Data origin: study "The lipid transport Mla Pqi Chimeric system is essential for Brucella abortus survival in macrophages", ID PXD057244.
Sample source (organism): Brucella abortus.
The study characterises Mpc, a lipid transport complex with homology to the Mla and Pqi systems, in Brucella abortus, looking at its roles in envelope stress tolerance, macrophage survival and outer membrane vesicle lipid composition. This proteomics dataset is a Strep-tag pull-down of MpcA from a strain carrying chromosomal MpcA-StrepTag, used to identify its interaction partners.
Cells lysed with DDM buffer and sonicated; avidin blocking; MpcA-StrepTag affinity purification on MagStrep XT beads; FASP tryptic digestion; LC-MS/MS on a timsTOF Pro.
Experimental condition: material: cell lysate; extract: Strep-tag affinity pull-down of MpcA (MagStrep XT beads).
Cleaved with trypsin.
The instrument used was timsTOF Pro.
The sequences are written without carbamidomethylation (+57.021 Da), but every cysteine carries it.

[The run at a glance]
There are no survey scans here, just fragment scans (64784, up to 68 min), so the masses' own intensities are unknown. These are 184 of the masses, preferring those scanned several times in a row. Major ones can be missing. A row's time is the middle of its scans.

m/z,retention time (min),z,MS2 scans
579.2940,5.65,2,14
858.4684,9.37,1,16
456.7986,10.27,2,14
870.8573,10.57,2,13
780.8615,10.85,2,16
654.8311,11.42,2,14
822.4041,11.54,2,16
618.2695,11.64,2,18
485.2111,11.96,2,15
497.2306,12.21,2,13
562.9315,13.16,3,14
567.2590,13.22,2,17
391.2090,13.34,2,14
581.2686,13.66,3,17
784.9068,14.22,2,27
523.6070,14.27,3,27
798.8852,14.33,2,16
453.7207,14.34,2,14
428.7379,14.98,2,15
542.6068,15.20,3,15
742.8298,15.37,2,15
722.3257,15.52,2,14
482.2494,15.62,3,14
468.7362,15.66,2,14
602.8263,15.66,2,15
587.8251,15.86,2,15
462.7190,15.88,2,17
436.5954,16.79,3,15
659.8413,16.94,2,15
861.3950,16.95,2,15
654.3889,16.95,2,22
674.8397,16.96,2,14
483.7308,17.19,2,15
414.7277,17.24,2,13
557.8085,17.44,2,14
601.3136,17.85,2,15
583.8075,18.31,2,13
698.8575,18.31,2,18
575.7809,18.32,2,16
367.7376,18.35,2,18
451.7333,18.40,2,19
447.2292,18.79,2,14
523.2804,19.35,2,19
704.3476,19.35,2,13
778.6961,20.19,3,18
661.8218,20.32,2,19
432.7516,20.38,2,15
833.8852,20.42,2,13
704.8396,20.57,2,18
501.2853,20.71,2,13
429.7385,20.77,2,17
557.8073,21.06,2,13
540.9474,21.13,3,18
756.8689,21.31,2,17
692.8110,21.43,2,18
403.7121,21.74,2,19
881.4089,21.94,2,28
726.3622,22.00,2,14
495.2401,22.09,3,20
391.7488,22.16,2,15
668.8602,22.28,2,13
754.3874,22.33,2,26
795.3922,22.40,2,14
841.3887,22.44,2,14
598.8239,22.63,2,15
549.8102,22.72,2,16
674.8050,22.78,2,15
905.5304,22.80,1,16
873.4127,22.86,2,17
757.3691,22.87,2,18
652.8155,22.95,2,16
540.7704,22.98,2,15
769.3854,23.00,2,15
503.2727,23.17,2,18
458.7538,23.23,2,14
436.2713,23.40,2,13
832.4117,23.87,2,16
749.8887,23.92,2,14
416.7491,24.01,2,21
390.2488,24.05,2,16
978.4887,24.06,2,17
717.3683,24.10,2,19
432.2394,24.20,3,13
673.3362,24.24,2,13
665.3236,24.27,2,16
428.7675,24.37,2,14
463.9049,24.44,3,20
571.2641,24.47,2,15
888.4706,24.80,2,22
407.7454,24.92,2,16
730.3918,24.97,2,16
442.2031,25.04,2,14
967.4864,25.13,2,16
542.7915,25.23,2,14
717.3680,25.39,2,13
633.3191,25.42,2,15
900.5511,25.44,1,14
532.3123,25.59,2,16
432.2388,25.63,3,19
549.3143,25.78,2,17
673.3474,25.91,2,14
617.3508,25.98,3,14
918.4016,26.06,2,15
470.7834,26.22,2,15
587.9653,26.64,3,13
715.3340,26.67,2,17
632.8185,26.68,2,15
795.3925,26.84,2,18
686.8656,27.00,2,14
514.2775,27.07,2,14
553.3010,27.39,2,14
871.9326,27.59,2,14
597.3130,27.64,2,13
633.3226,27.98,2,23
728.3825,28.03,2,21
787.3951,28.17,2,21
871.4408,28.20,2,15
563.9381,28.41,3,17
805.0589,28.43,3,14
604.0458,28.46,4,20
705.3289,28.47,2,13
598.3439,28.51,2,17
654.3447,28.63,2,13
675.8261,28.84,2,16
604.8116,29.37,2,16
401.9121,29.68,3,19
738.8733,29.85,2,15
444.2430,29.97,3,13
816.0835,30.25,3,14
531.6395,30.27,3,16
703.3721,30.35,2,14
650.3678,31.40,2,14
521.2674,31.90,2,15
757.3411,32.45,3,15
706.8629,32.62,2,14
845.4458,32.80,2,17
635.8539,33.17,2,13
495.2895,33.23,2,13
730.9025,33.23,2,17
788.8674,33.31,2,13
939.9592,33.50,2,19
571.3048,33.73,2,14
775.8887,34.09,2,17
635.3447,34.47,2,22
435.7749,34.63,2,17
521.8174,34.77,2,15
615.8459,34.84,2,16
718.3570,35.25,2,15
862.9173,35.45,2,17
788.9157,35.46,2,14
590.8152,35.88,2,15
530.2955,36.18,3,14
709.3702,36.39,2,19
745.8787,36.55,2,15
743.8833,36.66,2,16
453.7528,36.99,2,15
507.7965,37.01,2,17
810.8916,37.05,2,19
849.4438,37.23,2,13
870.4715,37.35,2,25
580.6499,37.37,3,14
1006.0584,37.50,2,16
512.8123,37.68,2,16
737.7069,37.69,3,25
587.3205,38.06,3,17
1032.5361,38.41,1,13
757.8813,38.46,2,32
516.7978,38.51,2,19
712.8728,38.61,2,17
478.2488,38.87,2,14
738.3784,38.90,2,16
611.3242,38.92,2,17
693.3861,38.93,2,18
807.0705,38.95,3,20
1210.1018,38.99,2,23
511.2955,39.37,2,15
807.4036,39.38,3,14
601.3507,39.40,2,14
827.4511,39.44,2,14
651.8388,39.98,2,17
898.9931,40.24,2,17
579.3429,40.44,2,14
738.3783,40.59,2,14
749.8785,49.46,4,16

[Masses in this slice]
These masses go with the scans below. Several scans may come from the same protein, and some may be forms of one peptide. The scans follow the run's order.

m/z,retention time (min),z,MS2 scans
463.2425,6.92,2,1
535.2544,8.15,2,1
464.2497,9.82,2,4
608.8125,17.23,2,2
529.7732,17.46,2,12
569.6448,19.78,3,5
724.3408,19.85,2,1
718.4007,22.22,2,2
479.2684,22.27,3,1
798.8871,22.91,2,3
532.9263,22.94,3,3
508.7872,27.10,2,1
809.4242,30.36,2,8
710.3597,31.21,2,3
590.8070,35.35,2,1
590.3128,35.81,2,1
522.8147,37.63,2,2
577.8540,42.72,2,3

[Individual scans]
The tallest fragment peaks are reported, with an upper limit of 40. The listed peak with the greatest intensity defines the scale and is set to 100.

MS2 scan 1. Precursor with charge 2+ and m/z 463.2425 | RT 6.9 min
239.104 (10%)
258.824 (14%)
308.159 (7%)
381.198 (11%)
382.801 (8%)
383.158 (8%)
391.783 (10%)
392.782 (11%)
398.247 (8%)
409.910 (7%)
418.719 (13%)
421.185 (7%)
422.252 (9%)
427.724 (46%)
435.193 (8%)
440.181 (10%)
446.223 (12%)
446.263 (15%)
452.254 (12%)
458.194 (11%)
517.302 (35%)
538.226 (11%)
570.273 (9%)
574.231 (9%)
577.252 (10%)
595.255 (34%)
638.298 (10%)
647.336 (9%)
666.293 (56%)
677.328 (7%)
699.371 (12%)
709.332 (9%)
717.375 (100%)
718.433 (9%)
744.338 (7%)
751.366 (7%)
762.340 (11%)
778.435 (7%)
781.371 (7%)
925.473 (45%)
Fragment matches: 717.375 -> y7 | 666.293 -> b7 | 427.724 -> y8++ | 925.473 -> parent | 517.302 -> y5 | 446.263 -> y4 | 418.719 -> y8-H2O++ | 699.371 -> y7-H2O
Peptide call: AHAEAEGLK
ID confidence: 99%

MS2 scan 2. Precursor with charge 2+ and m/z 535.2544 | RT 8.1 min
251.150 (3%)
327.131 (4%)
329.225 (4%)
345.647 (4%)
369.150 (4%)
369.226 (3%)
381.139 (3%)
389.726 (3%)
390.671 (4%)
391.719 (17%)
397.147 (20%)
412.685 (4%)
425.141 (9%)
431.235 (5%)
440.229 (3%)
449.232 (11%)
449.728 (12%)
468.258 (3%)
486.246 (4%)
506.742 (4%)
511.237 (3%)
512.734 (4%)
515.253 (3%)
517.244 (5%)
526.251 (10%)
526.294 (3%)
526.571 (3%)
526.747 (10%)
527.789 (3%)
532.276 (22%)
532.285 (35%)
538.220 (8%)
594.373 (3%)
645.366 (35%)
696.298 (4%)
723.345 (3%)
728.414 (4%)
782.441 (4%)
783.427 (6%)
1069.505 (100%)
Fragment matches: 1069.505 -> parent | 532.285 -> y5 | 645.366 -> y6 | 397.147 -> a4 | 391.719 -> y7++ | 449.232 -> y8++ | 526.747 -> parent-NH3++ | 526.251 -> parent-H2O++ | 425.141 -> b4 | 538.220 -> b5 | 431.235 -> y4 | 412.685 -> b8++ | 782.441 -> y7 | 506.742 -> y9++ | 515.253 -> y5-NH3 | 251.150 -> internal-HL | 440.229 -> y8-H2O++
Peptide call: GDDHLTNAAR
ID confidence: 99%

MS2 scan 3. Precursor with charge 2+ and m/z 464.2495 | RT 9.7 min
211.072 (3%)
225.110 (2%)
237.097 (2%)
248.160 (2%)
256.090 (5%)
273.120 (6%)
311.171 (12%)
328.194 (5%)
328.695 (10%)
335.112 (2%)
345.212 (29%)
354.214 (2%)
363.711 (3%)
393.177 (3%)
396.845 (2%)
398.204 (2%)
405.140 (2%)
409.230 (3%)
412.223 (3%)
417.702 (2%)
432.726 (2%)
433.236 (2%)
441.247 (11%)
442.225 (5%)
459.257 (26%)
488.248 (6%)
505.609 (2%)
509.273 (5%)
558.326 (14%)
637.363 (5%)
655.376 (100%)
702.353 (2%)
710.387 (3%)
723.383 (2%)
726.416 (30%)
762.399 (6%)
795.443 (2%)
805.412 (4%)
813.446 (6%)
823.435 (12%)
Fragment matches: 655.376 -> y6 | 726.416 -> y7 | 345.212 -> y3 | 459.257 -> y4 | 558.326 -> y5 | 311.171 -> internal-PVN | 441.247 -> y4-H2O | 813.446 -> y8 | 273.120 -> b3 | 256.090 -> b3-NH3 | 442.225 -> y4-NH3 | 328.194 -> y6++ | 637.363 -> y6-H2O | 509.273 -> internal-PVNPT | 363.711 -> y7++ | 248.160 -> y2 | 795.443 -> y8-H2O
Peptide call: NSAPVNPTK
ID confidence: 99%

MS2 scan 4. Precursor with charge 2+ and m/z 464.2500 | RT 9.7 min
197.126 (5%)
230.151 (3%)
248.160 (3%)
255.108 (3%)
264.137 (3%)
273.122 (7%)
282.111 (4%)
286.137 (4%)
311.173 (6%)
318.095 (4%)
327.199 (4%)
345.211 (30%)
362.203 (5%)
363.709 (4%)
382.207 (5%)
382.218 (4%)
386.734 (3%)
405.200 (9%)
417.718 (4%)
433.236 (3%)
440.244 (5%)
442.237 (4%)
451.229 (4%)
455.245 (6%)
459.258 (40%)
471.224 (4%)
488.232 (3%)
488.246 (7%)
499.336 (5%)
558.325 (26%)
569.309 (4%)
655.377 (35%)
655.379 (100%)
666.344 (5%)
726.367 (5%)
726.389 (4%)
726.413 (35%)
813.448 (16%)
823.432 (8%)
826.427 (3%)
Same precursor as scan 3 and at about the same time. Shared peaks include scan 3's y2, y3, y4, y5, y6, y7, y7++ and y8.
Fragment matches: 459.258 -> y4 | 726.413 -> y7 | 655.377 -> y6 | 345.211 -> y3 | 558.325 -> y5 | 813.448 -> y8 | 273.122 -> b3 | 311.173 -> internal-PVN | 455.245 -> parent-H2O++ | 382.207 -> internal-APVN | 197.126 -> internal-PV | 451.229 -> b5-H2O | 363.709 -> y7++ | 442.237 -> y4-NH3 | 327.199 -> y3-H2O | 230.151 -> y2-H2O | 248.160 -> y2 | 255.108 -> b3-H2O
Peptide call: NSAPVNPTK
ID confidence: 99%

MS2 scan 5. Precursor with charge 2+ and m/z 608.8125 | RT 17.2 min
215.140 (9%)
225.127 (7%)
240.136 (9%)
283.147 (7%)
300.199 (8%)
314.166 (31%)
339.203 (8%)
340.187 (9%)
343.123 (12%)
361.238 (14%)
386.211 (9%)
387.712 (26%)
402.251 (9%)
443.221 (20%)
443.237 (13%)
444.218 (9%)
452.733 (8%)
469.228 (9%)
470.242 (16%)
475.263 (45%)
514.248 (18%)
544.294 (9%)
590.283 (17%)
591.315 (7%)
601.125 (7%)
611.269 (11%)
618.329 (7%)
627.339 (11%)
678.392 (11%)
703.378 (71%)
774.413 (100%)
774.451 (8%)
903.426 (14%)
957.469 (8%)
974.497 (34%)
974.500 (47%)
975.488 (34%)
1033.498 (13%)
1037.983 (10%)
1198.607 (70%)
Fragment matches: 774.413 -> y7 | 703.378 -> y6 | 475.263 -> y4 | 974.497 -> y9 | 314.166 -> b3 | 387.712 -> y7++ | 443.221 -> b4 | 514.248 -> b5 | 590.283 -> y5 | 627.339 -> b6 | 544.294 -> y10++ | 215.140 -> a2 | 957.469 -> y9-NH3 | 225.127 -> b2-H2O
Peptide call: ELAEALDDKGR
ID confidence: 99%

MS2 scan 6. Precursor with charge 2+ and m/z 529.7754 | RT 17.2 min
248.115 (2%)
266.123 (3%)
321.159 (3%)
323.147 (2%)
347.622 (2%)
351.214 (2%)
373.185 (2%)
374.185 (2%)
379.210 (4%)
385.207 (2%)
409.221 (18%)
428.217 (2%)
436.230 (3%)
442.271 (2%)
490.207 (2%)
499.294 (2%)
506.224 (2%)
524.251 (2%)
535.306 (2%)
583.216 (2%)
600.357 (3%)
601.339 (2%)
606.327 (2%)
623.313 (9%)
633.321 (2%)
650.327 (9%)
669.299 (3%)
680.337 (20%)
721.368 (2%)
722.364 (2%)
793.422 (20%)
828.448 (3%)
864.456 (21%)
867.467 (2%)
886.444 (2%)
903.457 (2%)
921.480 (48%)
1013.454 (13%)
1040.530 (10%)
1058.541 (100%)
Fragment matches: 1058.541 -> parent | 921.480 -> y9 | 864.456 -> y8 | 680.337 -> y6 | 793.422 -> y7 | 409.221 -> y3 | 650.327 -> b7 | 623.313 -> y5 | 379.210 -> b4 | 321.159 -> y2-NH3 | 436.230 -> b5 | 266.123 -> b3 | 535.306 -> b6 | 385.207 -> internal-LGVD | 903.457 -> y9-H2O | 524.251 -> y4 | 351.214 -> a4 | 248.115 -> b3-H2O | 721.368 -> b8
Peptide call: HGALGVDAYR
ID confidence: 99%

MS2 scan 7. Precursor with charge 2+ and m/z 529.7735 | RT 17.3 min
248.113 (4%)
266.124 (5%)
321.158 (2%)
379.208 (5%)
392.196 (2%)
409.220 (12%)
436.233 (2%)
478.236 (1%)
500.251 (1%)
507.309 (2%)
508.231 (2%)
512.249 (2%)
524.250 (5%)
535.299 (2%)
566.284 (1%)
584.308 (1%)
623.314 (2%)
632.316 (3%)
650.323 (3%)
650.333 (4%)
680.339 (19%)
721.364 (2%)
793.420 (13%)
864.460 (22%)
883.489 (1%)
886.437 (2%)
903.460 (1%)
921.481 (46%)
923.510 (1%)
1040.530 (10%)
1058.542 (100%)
The same precursor as scan 6 and at about the same time. The peaks in common include scan 6's b8, y3, y4, y5, y6, y7, y8 and y9.
Fragment matches: 1058.542 -> parent | 921.481 -> y9 | 864.460 -> y8 | 680.339 -> y6 | 793.420 -> y7 | 409.220 -> y3 | 379.208 -> b4 | 524.250 -> y4 | 266.124 -> b3 | 248.113 -> b3-H2O | 632.316 -> b7-H2O | 650.323 -> b7 | 321.158 -> y2-NH3 | 535.299 -> b6 | 436.233 -> b5 | 623.314 -> y5 | 392.196 -> y3-NH3 | 721.364 -> b8 | 903.460 -> y9-H2O
Peptide call: HGALGVDAYR
ID confidence: 99%

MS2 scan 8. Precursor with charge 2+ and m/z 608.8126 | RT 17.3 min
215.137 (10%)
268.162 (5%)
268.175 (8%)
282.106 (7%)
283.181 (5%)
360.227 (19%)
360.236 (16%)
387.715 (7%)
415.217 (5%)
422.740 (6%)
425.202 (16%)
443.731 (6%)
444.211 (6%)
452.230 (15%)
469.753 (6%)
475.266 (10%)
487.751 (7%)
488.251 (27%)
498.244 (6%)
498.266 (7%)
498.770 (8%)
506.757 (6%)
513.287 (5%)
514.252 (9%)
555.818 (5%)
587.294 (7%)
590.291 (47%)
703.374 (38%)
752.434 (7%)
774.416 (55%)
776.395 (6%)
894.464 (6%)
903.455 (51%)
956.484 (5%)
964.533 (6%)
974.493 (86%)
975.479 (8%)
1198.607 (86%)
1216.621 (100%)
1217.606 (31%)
The same precursor as scan 5 and at about the same time. Shared peaks include scan 5's b5, y4, y5, y6, y7, y7++ and y9.
Fragment matches: 1216.621 -> parent | 974.493 -> y9 | 774.416 -> y7 | 903.455 -> y8 | 590.291 -> y5 | 703.374 -> y6 | 360.236 -> y3 | 425.202 -> b4-H2O | 452.230 -> y8++ | 475.266 -> y4 | 215.137 -> a2 | 514.252 -> b5 | 387.715 -> y7++ | 487.751 -> y9++ | 956.484 -> y9-H2O
Peptide call: ELAEALDDKGR
ID confidence: 99%

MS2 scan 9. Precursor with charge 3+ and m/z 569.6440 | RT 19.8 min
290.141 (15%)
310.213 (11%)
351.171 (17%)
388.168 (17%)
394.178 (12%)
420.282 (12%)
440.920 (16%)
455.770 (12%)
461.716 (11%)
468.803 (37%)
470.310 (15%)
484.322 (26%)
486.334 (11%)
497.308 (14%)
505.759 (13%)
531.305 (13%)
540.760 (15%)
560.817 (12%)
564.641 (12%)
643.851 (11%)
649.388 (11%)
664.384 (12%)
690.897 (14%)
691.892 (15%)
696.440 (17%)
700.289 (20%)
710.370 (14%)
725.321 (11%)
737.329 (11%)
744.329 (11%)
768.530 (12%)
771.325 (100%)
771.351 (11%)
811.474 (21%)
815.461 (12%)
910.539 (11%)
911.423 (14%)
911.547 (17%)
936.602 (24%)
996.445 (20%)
Fragment matches: 771.325 -> b7 | 468.803 -> y9++ | 484.322 -> y4 | 936.602 -> y9 | 996.445 -> b10 | 700.289 -> b6 | 710.370 -> b14++ | 531.305 -> y15+++ | 420.282 -> y8++ | 310.213 -> internal-PVI
Peptide call: DRDPSEAPAGVKPVIR
ID confidence: 90%

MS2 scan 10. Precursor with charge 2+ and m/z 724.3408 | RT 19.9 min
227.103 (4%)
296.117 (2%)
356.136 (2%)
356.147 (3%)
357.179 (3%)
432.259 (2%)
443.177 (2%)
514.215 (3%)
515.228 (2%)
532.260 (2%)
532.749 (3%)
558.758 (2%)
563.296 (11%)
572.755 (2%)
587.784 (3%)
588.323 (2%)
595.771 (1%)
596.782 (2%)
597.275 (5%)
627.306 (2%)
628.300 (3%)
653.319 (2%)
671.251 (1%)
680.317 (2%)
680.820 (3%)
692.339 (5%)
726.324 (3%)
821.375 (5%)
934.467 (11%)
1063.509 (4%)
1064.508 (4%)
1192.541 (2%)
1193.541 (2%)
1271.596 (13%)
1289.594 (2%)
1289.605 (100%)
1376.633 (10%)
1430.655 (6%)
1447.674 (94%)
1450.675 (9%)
Fragment matches: 1289.605 -> y10 | 1447.674 -> parent | 1271.596 -> y10-H2O | 934.467 -> y7 | 563.296 -> y4 | 1376.633 -> y11 | 821.375 -> y6 | 692.339 -> y5 | 227.103 -> internal-PE | 1064.508 -> y8 isotope | 1063.509 -> y8 | 587.784 -> y9-H2O++ | 356.147 -> internal-PEE | 514.215 -> b5 | 680.820 -> y11-NH3++ isotope | 532.260 -> y8++ | 596.782 -> y9++ | 432.259 -> y3 | 680.317 -> y11-NH3++ | 443.177 -> internal-SPEE | 1193.541 -> y9 isotope | 1192.541 -> y9 | 627.306 -> b6
Peptide call: ASPEELEEMREK
ID confidence: 99%

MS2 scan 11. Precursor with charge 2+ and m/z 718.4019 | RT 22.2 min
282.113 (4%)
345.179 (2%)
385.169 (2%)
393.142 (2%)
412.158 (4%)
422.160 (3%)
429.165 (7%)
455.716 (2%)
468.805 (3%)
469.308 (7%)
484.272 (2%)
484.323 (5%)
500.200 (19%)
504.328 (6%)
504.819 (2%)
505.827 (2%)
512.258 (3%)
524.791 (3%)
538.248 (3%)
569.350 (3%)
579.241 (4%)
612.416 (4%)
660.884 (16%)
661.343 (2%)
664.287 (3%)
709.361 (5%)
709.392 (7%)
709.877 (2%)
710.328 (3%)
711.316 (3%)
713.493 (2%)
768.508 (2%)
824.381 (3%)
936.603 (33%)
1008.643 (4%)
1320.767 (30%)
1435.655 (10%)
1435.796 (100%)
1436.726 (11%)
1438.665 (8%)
Relative to scan 9, the neutral mass is about 271.12 Da lighter. Recurring here: scan 9's y4, y9 and y9++. Moved by the same mass: scan 9's b6 to 429.165 (b4 here), b7 to 500.200 (b5 here).
Fragment matches: 1435.796 -> parent | 936.603 -> y9 | 1320.767 -> y13 | 500.200 -> b5 | 660.884 -> y13++ | 429.165 -> b4 | 709.392 -> parent-H2O++ | 504.328 -> y10++ | 484.323 -> y4 | 612.416 -> y5 | 579.241 -> b6-H2O | 282.113 -> b3-H2O | 468.805 -> y9++ | 824.381 -> b9 | 768.508 -> y7 | 709.877 -> parent-NH3++
Peptide call: DPSEAPAGVKPVIR
ID confidence: 90%

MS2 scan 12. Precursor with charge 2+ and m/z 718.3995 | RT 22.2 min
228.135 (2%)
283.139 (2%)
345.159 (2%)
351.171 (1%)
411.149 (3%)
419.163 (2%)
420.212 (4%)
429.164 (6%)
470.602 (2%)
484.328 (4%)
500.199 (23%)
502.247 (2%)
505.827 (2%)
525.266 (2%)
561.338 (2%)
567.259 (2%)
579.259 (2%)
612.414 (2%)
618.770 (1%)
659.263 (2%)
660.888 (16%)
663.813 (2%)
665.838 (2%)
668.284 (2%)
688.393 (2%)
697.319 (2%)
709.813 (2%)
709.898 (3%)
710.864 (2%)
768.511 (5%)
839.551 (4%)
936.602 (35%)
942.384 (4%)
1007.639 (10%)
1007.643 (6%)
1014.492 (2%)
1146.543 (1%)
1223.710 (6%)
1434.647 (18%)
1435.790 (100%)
Same precursor as scan 11 and at about the same time. Shared peaks include scan 11's b4, b5, y4, y5, y7, y9 and y13++.
Fragment matches: 1435.790 -> parent | 936.602 -> y9 | 500.199 -> b5 | 660.888 -> y13++ | 1007.639 -> y10 | 1223.710 -> y12 | 429.164 -> b4 | 768.511 -> y7 | 484.328 -> y4 | 839.551 -> y8 | 411.149 -> b4-H2O | 709.898 -> parent-NH3++ | 612.414 -> y5 | 525.266 -> b11++ | 668.284 -> b7 | 228.135 -> internal-AGV
Peptide call: DPSEAPAGVKPVIR
ID confidence: 99%

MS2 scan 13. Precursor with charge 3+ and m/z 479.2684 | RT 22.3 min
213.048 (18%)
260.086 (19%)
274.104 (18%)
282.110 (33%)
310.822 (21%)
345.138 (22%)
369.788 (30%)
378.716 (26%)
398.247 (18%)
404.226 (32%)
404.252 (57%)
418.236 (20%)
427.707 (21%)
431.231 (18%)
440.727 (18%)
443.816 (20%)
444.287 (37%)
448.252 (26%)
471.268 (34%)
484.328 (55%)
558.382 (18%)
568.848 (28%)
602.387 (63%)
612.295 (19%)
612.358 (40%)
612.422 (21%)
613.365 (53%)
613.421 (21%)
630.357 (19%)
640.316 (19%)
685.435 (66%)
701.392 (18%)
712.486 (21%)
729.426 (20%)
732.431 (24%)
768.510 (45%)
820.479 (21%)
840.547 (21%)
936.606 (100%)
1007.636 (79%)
The same neutral mass as scan 12, in a different charge state and at about the same time. Shared peaks include scan 12's y4, y5, y7, y9 and y10.
Fragment matches: 936.606 -> y9 | 1007.636 -> y10 | 484.328 -> y4 | 768.510 -> y7 | 612.358 -> y12++ | 282.110 -> b3-H2O | 568.848 -> y11++ | 612.422 -> y5
Peptide call: DPSEAPAGVKPVIR
ID confidence: 99%

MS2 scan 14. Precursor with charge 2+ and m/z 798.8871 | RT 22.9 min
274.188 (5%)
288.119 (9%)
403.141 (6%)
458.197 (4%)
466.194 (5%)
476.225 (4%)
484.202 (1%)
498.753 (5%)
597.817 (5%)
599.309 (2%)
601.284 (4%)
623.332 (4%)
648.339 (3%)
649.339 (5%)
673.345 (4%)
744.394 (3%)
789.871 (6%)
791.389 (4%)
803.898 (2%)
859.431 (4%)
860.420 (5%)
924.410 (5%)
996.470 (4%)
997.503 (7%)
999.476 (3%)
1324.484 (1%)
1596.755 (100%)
Fragment matches: 288.119 -> internal-GET | 789.871 -> parent-H2O++ | 403.141 -> b4 | 274.188 -> y2 | 924.410 -> b9 | 498.753 -> y9++ | 597.817 -> y11++ | 601.284 -> b6 | 859.431 -> y8 | 648.339 -> y12++ | 744.394 -> y7 | 484.202 -> b5-H2O
Peptide call: DGETVVHDAVQGDVR
ID confidence: 99%

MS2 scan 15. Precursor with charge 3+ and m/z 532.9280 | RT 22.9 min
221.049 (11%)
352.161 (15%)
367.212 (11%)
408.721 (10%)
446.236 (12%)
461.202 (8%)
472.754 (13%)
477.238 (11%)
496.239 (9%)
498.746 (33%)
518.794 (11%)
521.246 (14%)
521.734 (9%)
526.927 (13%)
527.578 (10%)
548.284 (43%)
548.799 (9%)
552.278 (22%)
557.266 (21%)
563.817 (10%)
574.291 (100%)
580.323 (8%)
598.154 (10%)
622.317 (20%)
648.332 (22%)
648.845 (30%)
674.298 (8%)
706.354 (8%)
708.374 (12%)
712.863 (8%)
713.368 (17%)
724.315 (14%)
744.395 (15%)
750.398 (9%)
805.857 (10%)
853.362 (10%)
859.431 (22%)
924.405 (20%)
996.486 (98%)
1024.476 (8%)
The same neutral mass as scan 14, in a different charge state and at about the same time. Recurring here: scan 14's b9, y7, y8, y9++ and y12++.
Fragment matches: 574.291 -> y5 | 996.486 -> y9 | 548.284 -> y10++ | 498.746 -> y9++ | 648.332 -> y12++ | 859.431 -> y8 | 557.266 -> y5-NH3 | 924.405 -> b9 | 352.161 -> internal-VHD | 744.395 -> y7 | 526.927 -> parent-H2O+++ | 446.236 -> y4 | 853.362 -> b8 | 712.863 -> y13++
Peptide call: DGETVVHDAVQGDVR
ID confidence: 99%

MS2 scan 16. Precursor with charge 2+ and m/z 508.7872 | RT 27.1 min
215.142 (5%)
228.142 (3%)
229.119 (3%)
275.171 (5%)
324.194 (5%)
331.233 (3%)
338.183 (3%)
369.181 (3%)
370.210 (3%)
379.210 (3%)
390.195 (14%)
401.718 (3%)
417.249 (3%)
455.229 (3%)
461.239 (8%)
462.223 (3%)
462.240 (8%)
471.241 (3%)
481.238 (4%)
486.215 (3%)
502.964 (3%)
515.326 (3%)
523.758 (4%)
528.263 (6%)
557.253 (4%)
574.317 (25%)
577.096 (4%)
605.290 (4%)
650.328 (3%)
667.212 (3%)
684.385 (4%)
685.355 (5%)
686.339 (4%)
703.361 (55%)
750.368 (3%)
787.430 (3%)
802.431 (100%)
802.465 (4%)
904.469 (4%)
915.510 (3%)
Fragment matches: 802.431 -> y8 | 703.361 -> y7 | 574.317 -> y6 | 390.195 -> y4 | 461.239 -> y5 | 685.355 -> y7-H2O | 275.171 -> y3 | 215.142 -> b2 | 686.339 -> y7-NH3 | 401.718 -> y8++ | 915.510 -> y9 | 229.119 -> internal-VE
Peptide call: TLVELADGAK
ID confidence: 99%

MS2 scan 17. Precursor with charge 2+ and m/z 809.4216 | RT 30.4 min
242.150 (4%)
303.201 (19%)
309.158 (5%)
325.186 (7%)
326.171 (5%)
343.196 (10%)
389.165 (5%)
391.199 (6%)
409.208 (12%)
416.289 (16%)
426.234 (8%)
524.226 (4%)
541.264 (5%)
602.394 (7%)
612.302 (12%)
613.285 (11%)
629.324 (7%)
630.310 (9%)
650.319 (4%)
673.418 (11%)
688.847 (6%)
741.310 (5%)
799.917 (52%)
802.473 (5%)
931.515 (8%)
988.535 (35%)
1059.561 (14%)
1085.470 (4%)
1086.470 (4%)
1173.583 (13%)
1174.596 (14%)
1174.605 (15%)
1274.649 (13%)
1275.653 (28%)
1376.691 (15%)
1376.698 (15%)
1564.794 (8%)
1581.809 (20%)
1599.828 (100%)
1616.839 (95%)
Fragment matches: no assignments
Peptide call: no confident match
Several fragments fit a peptide of similar m/z: QITTNAGEEASVIVGK (2+), giving 242.150 -> b2 | 303.201 -> y3 | 343.196 -> b3 | 416.289 -> y4 | 629.324 -> b6 | 931.515 -> y9 | 988.535 -> y10

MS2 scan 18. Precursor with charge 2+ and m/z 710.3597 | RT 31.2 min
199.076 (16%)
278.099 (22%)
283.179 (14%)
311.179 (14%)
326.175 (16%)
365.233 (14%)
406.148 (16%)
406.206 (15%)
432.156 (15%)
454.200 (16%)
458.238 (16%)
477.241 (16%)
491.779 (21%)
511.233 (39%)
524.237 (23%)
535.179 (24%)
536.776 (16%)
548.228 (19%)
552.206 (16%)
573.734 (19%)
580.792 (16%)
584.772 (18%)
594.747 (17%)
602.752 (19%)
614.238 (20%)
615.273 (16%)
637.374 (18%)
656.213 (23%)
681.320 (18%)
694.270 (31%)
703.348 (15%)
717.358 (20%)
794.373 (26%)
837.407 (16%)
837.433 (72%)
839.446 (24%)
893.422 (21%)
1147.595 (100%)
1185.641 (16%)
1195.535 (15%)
Fragment matches: 1147.595 -> y10 | 837.433 -> y7 | 511.233 -> y4 | 1185.641 -> b11 | 536.776 -> b10++
Peptide call: NSAPVNPTKYLES
ID confidence: 90%

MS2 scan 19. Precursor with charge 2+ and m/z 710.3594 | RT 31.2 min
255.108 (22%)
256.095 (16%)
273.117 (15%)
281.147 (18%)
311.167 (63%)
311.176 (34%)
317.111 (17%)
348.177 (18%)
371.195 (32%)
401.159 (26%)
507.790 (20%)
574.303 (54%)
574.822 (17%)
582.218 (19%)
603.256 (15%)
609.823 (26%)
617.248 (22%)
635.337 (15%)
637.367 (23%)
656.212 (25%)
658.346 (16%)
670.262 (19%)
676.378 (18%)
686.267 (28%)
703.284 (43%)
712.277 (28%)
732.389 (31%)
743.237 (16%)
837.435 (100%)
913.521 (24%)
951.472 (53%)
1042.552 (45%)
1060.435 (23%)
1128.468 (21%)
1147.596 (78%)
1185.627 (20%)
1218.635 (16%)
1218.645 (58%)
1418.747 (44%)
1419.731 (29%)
The same precursor as scan 18 and at about the same time. The peaks in common include that scan's b11, y7 and y10.
Fragment matches: 837.435 -> y7 | 1147.596 -> y10 | 574.303 -> y10++ | 951.472 -> y8 | 732.389 -> internal-PTKYLE | 609.823 -> y11++ | 637.367 -> internal-PVNPTK | 255.108 -> b3-H2O | 1185.627 -> b11 | 348.177 -> y3 | 1218.635 -> y11 | 256.095 -> b3-NH3 | 273.117 -> b3
Peptide call: NSAPVNPTKYLES
ID confidence: 99%

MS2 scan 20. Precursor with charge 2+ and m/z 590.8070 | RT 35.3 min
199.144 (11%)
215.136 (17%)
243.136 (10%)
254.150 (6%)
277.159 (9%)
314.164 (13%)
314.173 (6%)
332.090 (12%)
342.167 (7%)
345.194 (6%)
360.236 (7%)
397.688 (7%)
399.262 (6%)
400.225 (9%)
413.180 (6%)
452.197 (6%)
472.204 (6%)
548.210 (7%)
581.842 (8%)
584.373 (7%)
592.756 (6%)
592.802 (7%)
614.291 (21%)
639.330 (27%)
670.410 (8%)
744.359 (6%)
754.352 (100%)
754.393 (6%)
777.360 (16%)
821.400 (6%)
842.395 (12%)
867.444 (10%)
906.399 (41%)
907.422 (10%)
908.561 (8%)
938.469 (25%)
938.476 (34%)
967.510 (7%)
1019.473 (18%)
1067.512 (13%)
Fragment matches: 754.352 -> y6 | 938.476 -> y8 | 639.330 -> y5 | 215.136 -> a2 | 1067.512 -> y9 | 867.444 -> y7 | 243.136 -> b2 | 314.173 -> b3 | 452.197 -> y3-NH3
Peptide call: LEAIN[Deamidated]GLYMR
ID confidence: 99%

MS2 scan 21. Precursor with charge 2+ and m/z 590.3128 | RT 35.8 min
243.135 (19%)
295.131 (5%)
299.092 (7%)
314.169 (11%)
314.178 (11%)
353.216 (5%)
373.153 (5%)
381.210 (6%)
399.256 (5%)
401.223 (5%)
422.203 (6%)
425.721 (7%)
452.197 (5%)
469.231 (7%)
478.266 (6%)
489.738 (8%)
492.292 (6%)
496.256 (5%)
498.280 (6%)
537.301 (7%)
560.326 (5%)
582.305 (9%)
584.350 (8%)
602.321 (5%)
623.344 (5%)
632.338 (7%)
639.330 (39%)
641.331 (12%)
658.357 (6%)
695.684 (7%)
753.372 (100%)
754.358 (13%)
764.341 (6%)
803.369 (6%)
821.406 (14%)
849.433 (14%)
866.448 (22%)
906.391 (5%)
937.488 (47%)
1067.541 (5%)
Compared with scan 20, the neutral mass is about 0.99 Da lighter. Recurring here: that scan's b2, b3 and y5. Shifted by that mass: that scan's y6 to 753.372, y7 to 866.448, y8 to 937.488.
Fragment matches: 753.372 -> y6 | 937.488 -> y8 | 639.330 -> y5 | 866.448 -> y7 | 243.135 -> b2 | 849.433 -> y7-NH3 | 314.169 -> b3 | 582.305 -> y4 | 469.231 -> y3 | 452.197 -> y3-NH3
Peptide call: LEAINGLYMR
ID confidence: 99%

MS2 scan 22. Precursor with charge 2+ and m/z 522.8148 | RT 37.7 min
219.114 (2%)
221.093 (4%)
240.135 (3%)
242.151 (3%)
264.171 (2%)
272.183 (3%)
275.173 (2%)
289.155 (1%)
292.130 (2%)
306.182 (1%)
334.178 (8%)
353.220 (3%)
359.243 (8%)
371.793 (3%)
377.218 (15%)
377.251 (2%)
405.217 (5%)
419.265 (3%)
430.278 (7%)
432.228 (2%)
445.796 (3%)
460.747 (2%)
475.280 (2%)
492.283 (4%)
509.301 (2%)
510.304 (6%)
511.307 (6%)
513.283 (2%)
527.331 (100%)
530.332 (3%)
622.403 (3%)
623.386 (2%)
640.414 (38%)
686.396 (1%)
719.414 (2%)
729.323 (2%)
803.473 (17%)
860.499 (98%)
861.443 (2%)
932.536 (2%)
Fragment matches: 527.331 -> y5 | 860.499 -> y8 | 640.414 -> y6 | 803.473 -> y7 | 377.218 -> a4 | 359.243 -> y3 | 334.178 -> internal-IGY | 430.278 -> y4 | 510.304 -> y5-NH3 | 405.217 -> b4 | 221.093 -> internal-GY | 242.151 -> b3 | 240.135 -> internal-PAA | 353.220 -> internal-LPAA | 623.386 -> y6-NH3 | 264.171 -> y5++ | 686.396 -> b7
Peptide call: AIGYLPAALR
ID confidence: 99%

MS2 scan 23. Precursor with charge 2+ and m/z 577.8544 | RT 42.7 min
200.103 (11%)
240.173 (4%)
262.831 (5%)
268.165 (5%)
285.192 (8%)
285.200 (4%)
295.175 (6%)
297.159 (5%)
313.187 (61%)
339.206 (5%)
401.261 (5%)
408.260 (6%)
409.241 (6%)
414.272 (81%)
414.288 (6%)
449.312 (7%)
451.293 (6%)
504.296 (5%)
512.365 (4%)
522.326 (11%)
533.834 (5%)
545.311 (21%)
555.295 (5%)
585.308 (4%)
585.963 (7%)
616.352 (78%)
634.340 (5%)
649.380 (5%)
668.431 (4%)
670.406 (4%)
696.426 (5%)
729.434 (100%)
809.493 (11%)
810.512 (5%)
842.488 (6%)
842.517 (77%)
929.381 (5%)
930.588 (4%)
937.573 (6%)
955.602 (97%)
Fragment matches: 729.434 -> y7 | 955.602 -> y9 | 414.272 -> y4 | 616.352 -> y6 | 842.517 -> y8 | 313.187 -> b3 | 545.311 -> y5 | 522.326 -> b5-NH3 | 200.103 -> b2 | 285.192 -> a3 | 295.175 -> b3-H2O | 409.241 -> b4-NH3 | 408.260 -> b4-H2O | 268.165 -> internal-PGL
Peptide call: AQLLLAMPGLK
ID confidence: 99%

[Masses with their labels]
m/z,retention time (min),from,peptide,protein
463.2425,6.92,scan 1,AHAEAEGLK,gltX2
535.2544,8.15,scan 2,GDDHLTNAAR,gltX2
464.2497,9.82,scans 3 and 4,NSAPVNPTK,"Peptidase, M23/M37 family (Q57DL9)"
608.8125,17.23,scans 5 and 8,ELAEALDDKGR,gltX2
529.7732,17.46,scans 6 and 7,HGALGVDAYR,gltX2
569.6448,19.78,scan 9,DRDPSEAPAGVKPVIR,gltX2
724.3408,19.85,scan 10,ASPEELEEMREK,gltX2
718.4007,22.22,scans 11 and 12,DPSEAPAGVKPVIR,gltX2
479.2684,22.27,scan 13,DPSEAPAGVKPVIR,gltX2
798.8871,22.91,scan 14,DGETVVHDAVQGDVR,gltX2
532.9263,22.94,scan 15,DGETVVHDAVQGDVR,gltX2
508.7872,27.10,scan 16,TLVELADGAK,gltX2
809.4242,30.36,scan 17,unknown,-
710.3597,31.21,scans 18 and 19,NSAPVNPTKYLES,"Peptidase, M23/M37 family (Q57DL9)"
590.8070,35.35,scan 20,LEAIN[Deamidated]GLYMR,gltX2
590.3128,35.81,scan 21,LEAINGLYMR,gltX2
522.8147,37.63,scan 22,AIGYLPAALR,gltX2
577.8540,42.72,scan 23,AQLLLAMPGLK,gltX2

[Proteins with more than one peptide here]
- Scans 1, 2, 5, 6, 7, 8, 9, 10, 11, 12, 13, 14, 15, 16, 20, 21, 22 and 23: 12 peptides of Glutamate--tRNA ligase 2 (gltX2, Q57CZ2). These scans cover residues 102-113, 129-144, 150-164, 203-212, 245-264, 306-315, 338-359, 364-373 and 423-431 of its 473 residues.
- Scans 3, 4, 18 and 19: 2 peptides of Peptidase, M23/M37 family (BruAb1_0900, Q57DL9). These scans cover residues 415-427 of its 427 residues.